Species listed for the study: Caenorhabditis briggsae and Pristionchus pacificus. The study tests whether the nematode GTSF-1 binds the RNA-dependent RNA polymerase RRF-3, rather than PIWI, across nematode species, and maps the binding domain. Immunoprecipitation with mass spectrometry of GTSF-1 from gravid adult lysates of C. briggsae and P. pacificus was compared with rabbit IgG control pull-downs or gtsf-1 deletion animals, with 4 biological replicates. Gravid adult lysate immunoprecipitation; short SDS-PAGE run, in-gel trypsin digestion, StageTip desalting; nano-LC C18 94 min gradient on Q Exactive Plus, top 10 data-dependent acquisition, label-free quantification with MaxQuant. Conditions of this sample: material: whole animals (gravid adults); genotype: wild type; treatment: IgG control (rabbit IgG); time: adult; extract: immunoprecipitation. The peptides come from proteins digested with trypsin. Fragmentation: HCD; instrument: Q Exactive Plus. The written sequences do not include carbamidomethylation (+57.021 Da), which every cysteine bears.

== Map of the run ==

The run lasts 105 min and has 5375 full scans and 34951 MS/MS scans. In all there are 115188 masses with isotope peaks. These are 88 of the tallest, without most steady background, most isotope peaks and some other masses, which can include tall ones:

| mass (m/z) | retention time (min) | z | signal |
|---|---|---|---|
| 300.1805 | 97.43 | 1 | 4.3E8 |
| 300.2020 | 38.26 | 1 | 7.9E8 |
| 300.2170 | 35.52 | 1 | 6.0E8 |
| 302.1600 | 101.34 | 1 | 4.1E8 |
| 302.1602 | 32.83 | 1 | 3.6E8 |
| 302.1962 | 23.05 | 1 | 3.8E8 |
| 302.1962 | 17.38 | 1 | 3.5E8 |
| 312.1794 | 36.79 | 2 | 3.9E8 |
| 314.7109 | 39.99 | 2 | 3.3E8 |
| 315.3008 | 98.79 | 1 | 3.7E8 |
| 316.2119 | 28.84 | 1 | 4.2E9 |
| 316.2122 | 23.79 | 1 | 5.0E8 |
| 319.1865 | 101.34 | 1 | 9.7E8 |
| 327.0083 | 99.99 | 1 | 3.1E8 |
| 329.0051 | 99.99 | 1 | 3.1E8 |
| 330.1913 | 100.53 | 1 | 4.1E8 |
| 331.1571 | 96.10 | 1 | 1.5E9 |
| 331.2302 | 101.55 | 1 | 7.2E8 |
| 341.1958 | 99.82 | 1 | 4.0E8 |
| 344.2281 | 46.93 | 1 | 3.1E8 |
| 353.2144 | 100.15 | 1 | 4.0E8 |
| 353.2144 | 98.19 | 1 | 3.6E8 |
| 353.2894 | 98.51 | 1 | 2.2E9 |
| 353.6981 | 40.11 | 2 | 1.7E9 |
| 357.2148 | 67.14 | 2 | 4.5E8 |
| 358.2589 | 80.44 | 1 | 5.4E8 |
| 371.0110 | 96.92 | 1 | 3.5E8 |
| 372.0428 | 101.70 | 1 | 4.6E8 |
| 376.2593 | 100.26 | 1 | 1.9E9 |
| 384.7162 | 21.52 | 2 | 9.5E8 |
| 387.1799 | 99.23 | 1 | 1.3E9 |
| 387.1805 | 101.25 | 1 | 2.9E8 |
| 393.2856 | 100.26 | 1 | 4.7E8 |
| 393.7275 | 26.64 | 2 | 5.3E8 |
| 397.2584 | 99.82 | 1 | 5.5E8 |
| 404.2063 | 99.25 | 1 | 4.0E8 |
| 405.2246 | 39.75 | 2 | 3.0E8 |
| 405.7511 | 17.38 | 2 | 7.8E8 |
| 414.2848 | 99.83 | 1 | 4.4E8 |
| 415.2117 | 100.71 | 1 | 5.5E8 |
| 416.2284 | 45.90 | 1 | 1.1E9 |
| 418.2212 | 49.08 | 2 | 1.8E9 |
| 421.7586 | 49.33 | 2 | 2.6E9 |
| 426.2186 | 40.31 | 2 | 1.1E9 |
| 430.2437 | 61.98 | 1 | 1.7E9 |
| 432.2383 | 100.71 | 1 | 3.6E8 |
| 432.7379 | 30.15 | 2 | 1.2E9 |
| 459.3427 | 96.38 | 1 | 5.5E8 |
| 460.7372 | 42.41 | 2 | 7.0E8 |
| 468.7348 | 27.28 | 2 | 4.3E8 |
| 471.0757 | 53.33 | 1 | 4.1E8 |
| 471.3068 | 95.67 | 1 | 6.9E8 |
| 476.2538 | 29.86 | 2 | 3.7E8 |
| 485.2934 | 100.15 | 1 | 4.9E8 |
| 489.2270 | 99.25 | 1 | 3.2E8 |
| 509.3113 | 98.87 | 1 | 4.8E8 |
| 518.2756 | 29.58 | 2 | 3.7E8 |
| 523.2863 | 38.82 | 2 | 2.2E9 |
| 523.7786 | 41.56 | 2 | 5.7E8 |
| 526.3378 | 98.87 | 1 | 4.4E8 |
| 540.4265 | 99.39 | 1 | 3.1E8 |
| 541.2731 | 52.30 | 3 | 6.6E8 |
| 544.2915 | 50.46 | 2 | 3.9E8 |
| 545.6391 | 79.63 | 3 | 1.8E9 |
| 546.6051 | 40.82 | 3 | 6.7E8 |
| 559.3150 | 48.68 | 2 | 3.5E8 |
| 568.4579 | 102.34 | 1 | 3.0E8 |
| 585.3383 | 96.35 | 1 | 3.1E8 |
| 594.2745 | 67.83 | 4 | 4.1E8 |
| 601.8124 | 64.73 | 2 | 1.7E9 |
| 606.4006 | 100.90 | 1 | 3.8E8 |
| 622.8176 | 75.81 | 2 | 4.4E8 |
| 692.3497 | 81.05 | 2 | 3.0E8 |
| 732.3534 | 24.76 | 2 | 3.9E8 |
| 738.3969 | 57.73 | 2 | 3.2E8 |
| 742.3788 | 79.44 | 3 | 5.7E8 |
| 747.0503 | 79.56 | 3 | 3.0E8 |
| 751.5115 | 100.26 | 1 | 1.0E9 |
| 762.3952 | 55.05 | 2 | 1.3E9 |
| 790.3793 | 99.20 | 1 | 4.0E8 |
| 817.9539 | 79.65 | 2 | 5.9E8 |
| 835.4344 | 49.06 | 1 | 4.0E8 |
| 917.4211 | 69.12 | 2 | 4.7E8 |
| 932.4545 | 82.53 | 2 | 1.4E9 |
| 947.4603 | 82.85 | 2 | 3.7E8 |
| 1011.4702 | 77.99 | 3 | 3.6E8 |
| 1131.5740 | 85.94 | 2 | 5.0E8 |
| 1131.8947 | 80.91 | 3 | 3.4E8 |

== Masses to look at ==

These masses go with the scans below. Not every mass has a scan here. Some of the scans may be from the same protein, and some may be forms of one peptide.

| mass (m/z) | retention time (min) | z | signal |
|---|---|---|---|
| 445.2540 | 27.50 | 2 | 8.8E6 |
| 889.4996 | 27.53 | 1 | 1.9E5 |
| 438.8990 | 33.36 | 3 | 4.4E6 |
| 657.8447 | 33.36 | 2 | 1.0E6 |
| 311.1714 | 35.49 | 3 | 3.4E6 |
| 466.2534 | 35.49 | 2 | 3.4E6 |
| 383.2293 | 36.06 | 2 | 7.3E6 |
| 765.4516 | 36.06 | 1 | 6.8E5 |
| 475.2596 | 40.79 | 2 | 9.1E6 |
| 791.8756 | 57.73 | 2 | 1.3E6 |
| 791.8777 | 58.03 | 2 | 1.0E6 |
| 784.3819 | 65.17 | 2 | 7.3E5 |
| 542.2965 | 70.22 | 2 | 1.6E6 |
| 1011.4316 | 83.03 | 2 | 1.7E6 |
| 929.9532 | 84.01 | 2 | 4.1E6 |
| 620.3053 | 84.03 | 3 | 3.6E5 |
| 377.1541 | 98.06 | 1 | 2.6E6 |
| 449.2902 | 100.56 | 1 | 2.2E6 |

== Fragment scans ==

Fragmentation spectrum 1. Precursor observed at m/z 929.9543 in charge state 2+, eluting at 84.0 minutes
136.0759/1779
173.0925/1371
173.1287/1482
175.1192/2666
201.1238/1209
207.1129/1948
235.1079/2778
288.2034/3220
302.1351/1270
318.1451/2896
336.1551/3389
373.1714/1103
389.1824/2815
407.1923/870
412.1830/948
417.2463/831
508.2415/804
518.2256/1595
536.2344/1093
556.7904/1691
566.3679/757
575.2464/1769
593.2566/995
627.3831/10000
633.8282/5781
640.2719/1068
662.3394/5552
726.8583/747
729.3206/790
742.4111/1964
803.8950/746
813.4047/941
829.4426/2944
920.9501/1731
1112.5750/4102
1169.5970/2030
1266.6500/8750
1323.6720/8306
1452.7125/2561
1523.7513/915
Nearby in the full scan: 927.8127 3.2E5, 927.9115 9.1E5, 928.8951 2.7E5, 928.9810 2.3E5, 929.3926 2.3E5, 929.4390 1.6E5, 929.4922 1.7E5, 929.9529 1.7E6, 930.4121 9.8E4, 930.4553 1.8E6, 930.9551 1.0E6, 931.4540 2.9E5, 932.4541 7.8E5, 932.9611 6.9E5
Matched peaks: y1 +R at 175.1192, y2 +I at 288.2034, y3 +E at 417.2463, y5 +PL at 627.3831, y6 +D at 742.4111, y7 +S at 829.4426, y9 +PW at 1112.5750, y9²⁺ at 556.7904, y10 +G at 1169.5970, y11 +P at 1266.6500, y11²⁺ at 633.8282, y12 +G at 1323.6720, y12²⁺ at 662.3394, y13 +E at 1452.7125, y13²⁺ at 726.8583, y14 +A at 1523.7513, b2 +AY at 235.1079, b3 +T at 336.1551, b4 +A at 407.1923, b5 +E at 536.2344, b6 +G at 593.2566, y15-H2O²⁺ at 803.8950, b3-H2O at 318.1451, b4-H2O at 389.1824, b5-H2O at 518.2256, b6-H2O at 575.2464, b8-H2O at 729.3206, a2 at 207.1129, a5 at 508.2415, prec-H2O²⁺ at 920.9501, internal-TA at 173.0925, internal-TAE at 302.1351, internal-PGPWSD at 640.2719, Imm-Y at 136.0759
ID: AYTAEGPGPWSDPLEIR 99%
Protein: Fibronectin type-III domain-containing protein (WBGene00107389, A0A8R1UDF7, Pristionchus pacificus)

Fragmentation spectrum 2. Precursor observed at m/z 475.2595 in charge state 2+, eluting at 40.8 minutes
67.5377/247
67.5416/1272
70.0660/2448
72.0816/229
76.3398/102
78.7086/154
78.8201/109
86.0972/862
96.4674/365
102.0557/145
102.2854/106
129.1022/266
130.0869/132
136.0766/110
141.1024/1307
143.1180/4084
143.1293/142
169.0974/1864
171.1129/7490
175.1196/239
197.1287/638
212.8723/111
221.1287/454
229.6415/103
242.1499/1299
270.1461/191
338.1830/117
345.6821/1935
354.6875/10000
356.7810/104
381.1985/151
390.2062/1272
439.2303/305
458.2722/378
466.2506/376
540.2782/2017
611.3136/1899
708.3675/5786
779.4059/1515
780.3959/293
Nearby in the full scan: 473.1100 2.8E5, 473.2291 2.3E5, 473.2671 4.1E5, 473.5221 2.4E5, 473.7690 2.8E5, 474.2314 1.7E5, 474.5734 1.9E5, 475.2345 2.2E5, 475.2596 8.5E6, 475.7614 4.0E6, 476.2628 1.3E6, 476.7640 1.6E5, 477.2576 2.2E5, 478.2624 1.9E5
Matched peaks: y1 +R at 175.1196, y2 +Y at 338.1830, y3 +T at 439.2303, y4 +T at 540.2782, y5 +A at 611.3136, y6 +P at 708.3675, y6²⁺ at 354.6875, y7 +A at 779.4059, y7²⁺ at 390.2062, b2 +GL at 171.1129, b3 +A at 242.1499, y6-H2O²⁺ at 345.6821, y7-H2O²⁺ at 381.1985, a2 at 143.1180, prec-H2O²⁺ at 466.2506, internal-AP-CO at 141.1024, internal-AP at 169.0974, internal-PAT at 270.1461, Imm-P at 70.0660, Imm-L/I at 86.0972, Imm-Y at 136.0766
ID: GLAPATTYR 99%
Protein: Fibronectin type-III domain-containing protein (WBGene00107389, A0A8R1UDF7, Pristionchus pacificus)

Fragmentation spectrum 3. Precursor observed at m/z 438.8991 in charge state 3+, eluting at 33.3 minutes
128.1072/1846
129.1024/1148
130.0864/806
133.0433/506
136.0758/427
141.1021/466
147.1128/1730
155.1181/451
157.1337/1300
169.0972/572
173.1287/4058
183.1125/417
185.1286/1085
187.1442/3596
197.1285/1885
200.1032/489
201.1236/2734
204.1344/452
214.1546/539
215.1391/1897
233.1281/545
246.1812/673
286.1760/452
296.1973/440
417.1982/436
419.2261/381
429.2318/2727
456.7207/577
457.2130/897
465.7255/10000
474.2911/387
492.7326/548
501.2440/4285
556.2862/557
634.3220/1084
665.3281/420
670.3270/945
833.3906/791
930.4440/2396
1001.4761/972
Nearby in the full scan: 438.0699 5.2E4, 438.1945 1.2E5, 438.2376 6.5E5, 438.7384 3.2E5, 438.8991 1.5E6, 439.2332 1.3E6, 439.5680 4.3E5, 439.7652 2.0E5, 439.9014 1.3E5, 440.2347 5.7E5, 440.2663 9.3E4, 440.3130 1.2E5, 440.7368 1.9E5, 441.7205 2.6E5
Matched peaks: y1 +K at 147.1128, y2 +G at 204.1344, y4 +NT at 419.2261, y5 +H at 556.2862, y6 +N at 670.3270, y7 +Y at 833.3906, y7²⁺ at 417.1982, y8 +P at 930.4440, y8²⁺ at 465.7255, y9 +A at 1001.4761, y9²⁺ at 501.2440, b2 +VT at 201.1236, y1-H2O at 129.1024, y1-NH3 at 130.0864, y8-H2O²⁺ at 456.7207, y8-NH3²⁺ at 457.2130, y9-NH3²⁺ at 492.7326, b2-H2O at 183.1125, b3-H2O at 296.1973, a2 at 173.1287, internal-AP-CO at 141.1021, internal-IA-CO at 157.1337, internal-AP at 169.0972, internal-IA at 185.1286, internal-TI-CO at 187.1442, internal-TI-H2O at 197.1285, internal-TI at 215.1391, internal-TIA at 286.1760, Imm-Y at 136.0758
ID: VTIAPYNHNTGK 99%
Protein: Fibronectin type-III domain-containing protein (WBGene00107389, A0A8R1UDF7, Pristionchus pacificus)

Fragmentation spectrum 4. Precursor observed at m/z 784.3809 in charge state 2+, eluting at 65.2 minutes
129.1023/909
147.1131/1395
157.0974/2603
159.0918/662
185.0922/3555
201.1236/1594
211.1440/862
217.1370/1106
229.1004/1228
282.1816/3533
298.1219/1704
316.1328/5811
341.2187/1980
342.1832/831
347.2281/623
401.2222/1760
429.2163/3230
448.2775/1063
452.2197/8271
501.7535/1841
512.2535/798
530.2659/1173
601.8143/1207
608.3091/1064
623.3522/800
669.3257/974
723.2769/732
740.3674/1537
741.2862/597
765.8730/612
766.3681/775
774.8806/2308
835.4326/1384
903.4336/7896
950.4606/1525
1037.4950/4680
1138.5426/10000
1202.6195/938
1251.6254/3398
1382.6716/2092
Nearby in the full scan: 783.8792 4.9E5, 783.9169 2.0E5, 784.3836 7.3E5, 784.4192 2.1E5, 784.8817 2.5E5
Matched peaks: y1 +K at 147.1131, y3 +TV at 347.2281, y4 +T at 448.2775, y5 +C at 608.3091, y7 +NL at 835.4326, y8 +D at 950.4606, y9 +S at 1037.4950, y10 +T at 1138.5426, y11 +L at 1251.6254, y12 +M at 1382.6716, y13²⁺ +P at 740.3674, b2 +SP at 185.0922, b3 +M at 316.1328, b4 +L at 429.2163, b5 +T at 530.2659, y1-H2O at 129.1023, b3-H2O at 298.1219, b5-H2O at 512.2535, a2 at 157.0974, a4 at 401.2222, prec-H2O²⁺ at 774.8806, internal-TV at 201.1236, internal-PM at 229.1004, internal-PML at 342.1832
ID: SPMLTSDNLCTTVK with an M+1 precursor 99%
Protein: Fibronectin type-III domain-containing protein (WBGene00107389, A0A8R1UDF7, Pristionchus pacificus)

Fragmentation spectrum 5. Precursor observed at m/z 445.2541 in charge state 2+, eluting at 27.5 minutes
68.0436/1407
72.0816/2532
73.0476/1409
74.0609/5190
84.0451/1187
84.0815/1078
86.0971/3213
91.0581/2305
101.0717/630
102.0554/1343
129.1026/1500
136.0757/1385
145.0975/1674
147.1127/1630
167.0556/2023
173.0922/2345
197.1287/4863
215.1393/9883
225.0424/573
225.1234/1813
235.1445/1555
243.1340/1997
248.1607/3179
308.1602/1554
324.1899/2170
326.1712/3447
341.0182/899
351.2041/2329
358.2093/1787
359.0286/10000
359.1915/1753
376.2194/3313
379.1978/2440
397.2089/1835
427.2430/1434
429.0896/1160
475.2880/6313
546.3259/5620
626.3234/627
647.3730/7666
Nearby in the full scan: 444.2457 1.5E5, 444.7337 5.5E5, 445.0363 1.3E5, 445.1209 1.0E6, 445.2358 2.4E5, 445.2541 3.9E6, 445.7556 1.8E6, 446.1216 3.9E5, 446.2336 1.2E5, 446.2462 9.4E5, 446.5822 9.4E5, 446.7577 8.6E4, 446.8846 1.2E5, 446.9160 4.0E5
Matched peaks: y1 +K at 147.1127, y2 +T at 248.1607, y3 +Q at 376.2194, y4 +V at 475.2880, y5 +A at 546.3259, y6 +T at 647.3730, y6²⁺ at 324.1899, b2 +EL at 243.1340, y1-H2O at 129.1026, y3-H2O at 358.2093, y3-NH3 at 359.1915, b2-H2O at 225.1234, b3-H2O at 326.1712, b4-H2O at 397.2089, a1 at 102.0554, a2 at 215.1393, internal-TA-CO at 145.0975, internal-TA at 173.0922, Imm-V at 72.0816, Imm-T at 74.0609, Imm-E-H2O at 84.0451, Imm-K-NH3 at 84.0815, Imm-L/I at 86.0971, Imm-Q at 101.0717
ID: ELTAVQTK 99%
Protein: Fibronectin type-III domain-containing protein (WBGene00107389, A0A8R1UDF7, Pristionchus pacificus)

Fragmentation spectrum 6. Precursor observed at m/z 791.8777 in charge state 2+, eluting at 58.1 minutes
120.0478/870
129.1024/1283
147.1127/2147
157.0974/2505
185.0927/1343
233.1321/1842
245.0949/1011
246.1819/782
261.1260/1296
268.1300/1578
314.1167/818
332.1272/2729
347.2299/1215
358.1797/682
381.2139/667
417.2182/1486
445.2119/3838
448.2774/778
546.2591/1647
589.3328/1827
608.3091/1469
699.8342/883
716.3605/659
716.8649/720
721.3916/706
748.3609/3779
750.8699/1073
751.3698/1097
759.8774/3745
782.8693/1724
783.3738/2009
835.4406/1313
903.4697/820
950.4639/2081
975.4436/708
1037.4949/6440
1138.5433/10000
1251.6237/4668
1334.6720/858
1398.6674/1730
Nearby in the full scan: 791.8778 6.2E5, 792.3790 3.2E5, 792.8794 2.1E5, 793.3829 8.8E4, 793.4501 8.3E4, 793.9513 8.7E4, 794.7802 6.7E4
Matched peaks: y1 +K at 147.1127, y2 +V at 246.1819, y3 +T at 347.2299, y4 +T at 448.2774, y5 +C at 608.3091, y6 +L at 721.3916, y7 +N at 835.4406, y8 +D at 950.4639, y9 +S at 1037.4949, y10 +T at 1138.5433, y11 +L at 1251.6237, y12 +M(ox) at 1398.6674, y12²⁺ at 699.8342, y13²⁺ +P at 748.3609, b2 +SP at 185.0927, b3 +M(ox) at 332.1272, b4 +L at 445.2119, b5 +T at 546.2591, b9 at 975.4436, y1-H2O at 129.1024, y12-CH4SO at 1334.6720, y13-CH4SO²⁺ at 716.3605, b3-CH4SO at 268.1300, b3-H2O at 314.1167, b4-CH4SO at 381.2139, a2 at 157.0974, a4 at 417.2182, prec-CH4SO²⁺ at 759.8774, prec-H2O²⁺ at 782.8693, internal-M(ox)L-CO at 233.1321, internal-PM(ox) at 245.0949, internal-M(ox)L at 261.1260, internal-PM(ox)L at 358.1797, y13-CH4SO²⁺ isotope at 716.8649, prec-H2O²⁺ isotope at 783.3738
ID: SPM(ox)LTSDNLCTTVK 99%
Protein: Fibronectin type-III domain-containing protein (WBGene00107389, A0A8R1UDF7, Pristionchus pacificus)

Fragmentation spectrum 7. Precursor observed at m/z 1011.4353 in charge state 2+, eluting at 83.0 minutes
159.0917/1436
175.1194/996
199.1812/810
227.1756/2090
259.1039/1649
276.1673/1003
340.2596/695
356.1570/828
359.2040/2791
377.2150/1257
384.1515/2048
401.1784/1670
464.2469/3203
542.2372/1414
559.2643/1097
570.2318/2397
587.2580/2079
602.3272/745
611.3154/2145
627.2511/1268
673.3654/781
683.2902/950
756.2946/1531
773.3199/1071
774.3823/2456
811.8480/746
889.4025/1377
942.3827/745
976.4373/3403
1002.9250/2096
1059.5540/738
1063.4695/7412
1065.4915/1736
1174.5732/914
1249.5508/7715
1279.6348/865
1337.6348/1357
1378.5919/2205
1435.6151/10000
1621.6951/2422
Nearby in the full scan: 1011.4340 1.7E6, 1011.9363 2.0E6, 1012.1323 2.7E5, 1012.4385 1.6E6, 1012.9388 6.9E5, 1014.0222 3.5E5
Matched peaks: y1 +R at 175.1194, y2 +T at 276.1673, y3 +T at 377.2150, y4 +S at 464.2469, y5 +F at 611.3154, y6 +Y at 774.3823, y7 +D at 889.4025, y8 +S at 976.4373, y9 +S at 1063.4695, y10 +W at 1249.5508, y11 +E at 1378.5919, y12 +G at 1435.6151, y13 +W at 1621.6951, b5 at 401.1784, b6 +W at 587.2580, b8 +GE at 773.3199, y3-H2O at 359.2040, b5-NH3 at 384.1515, b6-NH3 at 570.2318, b7-NH3 at 627.2511, b8-NH3 at 756.2946, b9-NH3 at 942.3827, a6 at 559.2643, prec-NH3²⁺ at 1002.9250, internal-SGN at 259.1039, Imm-W at 159.0917
ID: AASGNWGEWSSDYFSTTR 99%
Protein: Fibronectin type-III domain-containing protein (WBGene00107389, A0A8R1UDF7, Pristionchus pacificus)

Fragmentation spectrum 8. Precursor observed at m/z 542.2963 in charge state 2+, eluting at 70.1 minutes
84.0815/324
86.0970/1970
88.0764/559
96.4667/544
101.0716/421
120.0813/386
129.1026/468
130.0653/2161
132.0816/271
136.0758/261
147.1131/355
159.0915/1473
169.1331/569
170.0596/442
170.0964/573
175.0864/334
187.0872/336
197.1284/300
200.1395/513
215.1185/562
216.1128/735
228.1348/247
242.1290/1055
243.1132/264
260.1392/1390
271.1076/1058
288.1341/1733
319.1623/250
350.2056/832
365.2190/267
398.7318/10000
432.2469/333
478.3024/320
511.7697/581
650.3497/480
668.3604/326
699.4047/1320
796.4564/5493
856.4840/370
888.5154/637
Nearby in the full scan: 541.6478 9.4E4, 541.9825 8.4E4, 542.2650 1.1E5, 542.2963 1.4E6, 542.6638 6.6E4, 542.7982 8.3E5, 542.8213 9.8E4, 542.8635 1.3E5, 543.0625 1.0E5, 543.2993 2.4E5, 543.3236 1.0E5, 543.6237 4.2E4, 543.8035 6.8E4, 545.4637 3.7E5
Matched peaks: y1 +K at 147.1131, y3 +GD at 319.1623, y4 +I at 432.2469, y7 +PAV at 699.4047, y7²⁺ at 350.2056, y8 +P at 796.4564, y8²⁺ at 398.7318, b2 +WT at 288.1341, y1-H2O at 129.1026, a2 at 260.1392, internal-PPAV at 365.2190, internal-PPAVI at 478.3024, Imm-K-NH3 at 84.0815, Imm-L/I at 86.0970, Imm-W at 159.0915
ID: WTPPAVIGDK 99%
Protein: Fibronectin type-III domain-containing protein (WBGene00107389, A0A8R1UDF7, Pristionchus pacificus)

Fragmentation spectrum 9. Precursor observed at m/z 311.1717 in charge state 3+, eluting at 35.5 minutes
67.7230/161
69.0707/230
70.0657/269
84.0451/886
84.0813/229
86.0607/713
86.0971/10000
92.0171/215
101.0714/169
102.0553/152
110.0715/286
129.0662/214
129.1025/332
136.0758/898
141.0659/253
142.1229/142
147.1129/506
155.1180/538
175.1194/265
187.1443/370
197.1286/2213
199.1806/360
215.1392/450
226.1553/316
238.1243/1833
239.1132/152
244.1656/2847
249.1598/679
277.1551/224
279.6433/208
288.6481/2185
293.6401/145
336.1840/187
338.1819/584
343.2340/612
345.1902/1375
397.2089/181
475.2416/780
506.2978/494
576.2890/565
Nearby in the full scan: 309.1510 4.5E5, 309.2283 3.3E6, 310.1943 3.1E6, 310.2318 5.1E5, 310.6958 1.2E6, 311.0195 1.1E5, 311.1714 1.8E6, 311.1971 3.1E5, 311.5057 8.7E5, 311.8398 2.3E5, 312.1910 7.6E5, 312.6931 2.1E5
Matched peaks: y1 +R at 175.1194, y2 +Y at 338.1819, y3 +H at 475.2416, y3²⁺ at 238.1243, y4 +T at 576.2890, y4²⁺ at 288.6481, y5²⁺ +L at 345.1902, y4-H2O²⁺ at 279.6433, y5-H2O²⁺ at 336.1840, a1 at 102.0553, a2 at 215.1392, internal-TH at 239.1132, Imm-E-H2O at 84.0451, Imm-L/I at 86.0971, Imm-H at 110.0715, Imm-Y at 136.0758
ID: ELLTHYR 99%
Protein: Fibronectin type-III domain-containing protein (WBGene00107389, A0A8R1UDF7, Pristionchus pacificus)

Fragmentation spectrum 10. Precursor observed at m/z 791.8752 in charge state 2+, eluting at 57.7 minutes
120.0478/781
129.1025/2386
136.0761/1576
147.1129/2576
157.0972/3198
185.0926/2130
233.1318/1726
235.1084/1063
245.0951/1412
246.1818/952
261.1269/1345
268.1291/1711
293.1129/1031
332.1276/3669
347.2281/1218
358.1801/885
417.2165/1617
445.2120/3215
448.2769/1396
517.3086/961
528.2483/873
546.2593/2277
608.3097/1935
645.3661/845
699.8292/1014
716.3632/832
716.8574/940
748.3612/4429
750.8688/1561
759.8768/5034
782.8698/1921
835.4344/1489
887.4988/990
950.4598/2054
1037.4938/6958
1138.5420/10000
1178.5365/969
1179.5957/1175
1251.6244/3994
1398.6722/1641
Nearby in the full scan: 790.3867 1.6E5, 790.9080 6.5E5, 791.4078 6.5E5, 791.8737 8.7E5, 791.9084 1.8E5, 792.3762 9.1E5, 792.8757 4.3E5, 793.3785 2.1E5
The same precursor as scan 6 and at about the same time. Shared peaks include scan 6's y7, y8, y9, y10, y11, y12, y12²⁺ and y13²⁺.
Matched peaks: y1 +K at 147.1129, y2 +V at 246.1818, y3 +T at 347.2281, y4 +T at 448.2769, y5 +C at 608.3097, y7 +NL at 835.4344, y8 +D at 950.4598, y9 +S at 1037.4938, y10 +T at 1138.5420, y11 +L at 1251.6244, y12 +M(ox) at 1398.6722, y12²⁺ at 699.8292, y13²⁺ +P at 748.3612, b2 +SP at 185.0926, b3 +M(ox) at 332.1276, b4 +L at 445.2120, b5 +T at 546.2593, y1-H2O at 129.1025, y13-CH4SO²⁺ at 716.3632, b3-CH4SO at 268.1291, b5-H2O at 528.2483, a2 at 157.0972, a4 at 417.2165, prec-CH4SO²⁺ at 759.8768, prec-H2O²⁺ at 782.8698, internal-M(ox)L-CO at 233.1318, internal-PM(ox) at 245.0951, internal-M(ox)L at 261.1269, internal-PM(ox)L at 358.1801
ID: SPM(ox)LTSDNLCTTVK 99%
Protein: Fibronectin type-III domain-containing protein (WBGene00107389, A0A8R1UDF7, Pristionchus pacificus)

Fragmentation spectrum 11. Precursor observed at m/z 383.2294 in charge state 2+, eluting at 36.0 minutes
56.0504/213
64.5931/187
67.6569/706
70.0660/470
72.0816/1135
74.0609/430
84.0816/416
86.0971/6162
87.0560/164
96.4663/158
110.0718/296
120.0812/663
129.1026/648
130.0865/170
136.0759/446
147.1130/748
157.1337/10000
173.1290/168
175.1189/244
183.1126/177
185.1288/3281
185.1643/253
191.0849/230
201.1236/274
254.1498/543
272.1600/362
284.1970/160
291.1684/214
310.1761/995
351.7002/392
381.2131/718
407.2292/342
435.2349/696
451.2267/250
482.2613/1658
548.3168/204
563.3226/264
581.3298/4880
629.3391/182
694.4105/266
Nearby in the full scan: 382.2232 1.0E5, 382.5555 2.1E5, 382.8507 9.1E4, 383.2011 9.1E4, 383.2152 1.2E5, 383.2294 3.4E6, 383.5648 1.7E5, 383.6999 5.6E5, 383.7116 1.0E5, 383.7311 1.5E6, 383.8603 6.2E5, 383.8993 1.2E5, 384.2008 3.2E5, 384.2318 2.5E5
Matched peaks: y1 +K at 147.1130, y2 +Y at 310.1761, y3 +A at 381.2131, y4 +T at 482.2613, y5 +V at 581.3298, y5²⁺ at 291.1684, y6 +I at 694.4105, b2 +AI at 185.1288, b3 +V at 284.1970, y1-H2O at 129.1026, y1-NH3 at 130.0865, y5-H2O at 563.3226, a2 at 157.1337, internal-VT-CO at 173.1290, internal-VT-H2O at 183.1126, internal-VT at 201.1236, internal-VTA-H2O at 254.1498, internal-VTA at 272.1600, Imm-V at 72.0816, Imm-T at 74.0609, Imm-K-NH3 at 84.0816, Imm-L/I at 86.0971, Imm-Y at 136.0759
ID: AIVTAYK 99%
Protein: Fibronectin type-III domain-containing protein (WBGene00107389, A0A8R1UDF7, Pristionchus pacificus)

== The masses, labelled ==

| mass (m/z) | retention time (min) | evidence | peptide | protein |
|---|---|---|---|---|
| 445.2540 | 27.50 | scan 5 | ELTAVQTK | Fibronectin type-III domain-containing protein (A0A8R1UDF7) |
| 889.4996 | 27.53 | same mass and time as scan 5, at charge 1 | ELTAVQTK | Fibronectin type-III domain-containing protein (A0A8R1UDF7) |
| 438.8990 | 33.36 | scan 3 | VTIAPYNHNTGK | Fibronectin type-III domain-containing protein (A0A8R1UDF7) |
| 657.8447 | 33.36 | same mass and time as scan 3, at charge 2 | VTIAPYNHNTGK | Fibronectin type-III domain-containing protein (A0A8R1UDF7) |
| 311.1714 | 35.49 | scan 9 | ELLTHYR | Fibronectin type-III domain-containing protein (A0A8R1UDF7) |
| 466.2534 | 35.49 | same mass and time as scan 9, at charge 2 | ELLTHYR | Fibronectin type-III domain-containing protein (A0A8R1UDF7) |
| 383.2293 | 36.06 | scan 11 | AIVTAYK | Fibronectin type-III domain-containing protein (A0A8R1UDF7) |
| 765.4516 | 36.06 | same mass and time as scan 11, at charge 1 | AIVTAYK | Fibronectin type-III domain-containing protein (A0A8R1UDF7) |
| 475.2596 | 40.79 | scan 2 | GLAPATTYR | Fibronectin type-III domain-containing protein (A0A8R1UDF7) |
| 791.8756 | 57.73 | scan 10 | SPM(ox)LTSDNLCTTVK | Fibronectin type-III domain-containing protein (A0A8R1UDF7) |
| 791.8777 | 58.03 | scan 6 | SPM(ox)LTSDNLCTTVK | Fibronectin type-III domain-containing protein (A0A8R1UDF7) |
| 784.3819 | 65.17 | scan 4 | SPMLTSDNLCTTVK with an M+1 precursor | Fibronectin type-III domain-containing protein (A0A8R1UDF7) |
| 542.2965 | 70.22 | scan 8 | WTPPAVIGDK | Fibronectin type-III domain-containing protein (A0A8R1UDF7) |
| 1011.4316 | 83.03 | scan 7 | AASGNWGEWSSDYFSTTR | Fibronectin type-III domain-containing protein (A0A8R1UDF7) |
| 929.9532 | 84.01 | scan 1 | AYTAEGPGPWSDPLEIR | Fibronectin type-III domain-containing protein (A0A8R1UDF7) |
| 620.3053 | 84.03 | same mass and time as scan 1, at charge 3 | AYTAEGPGPWSDPLEIR | Fibronectin type-III domain-containing protein (A0A8R1UDF7) |
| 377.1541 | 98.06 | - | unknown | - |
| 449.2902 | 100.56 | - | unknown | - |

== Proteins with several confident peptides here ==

- Scans 1, 2, 3, 4, 5, 6, 7, 8, 9, 10 and 11: 9 peptides of Fibronectin type-III domain-containing protein (WBGene00107389, A0A8R1UDF7, Pristionchus pacificus). These scans cover residues 3085-3101, 3112-3119, 3135-3141, 3170-3192, 3199-3216, 3241-3250 and 3356-3374 of its 4352 residues.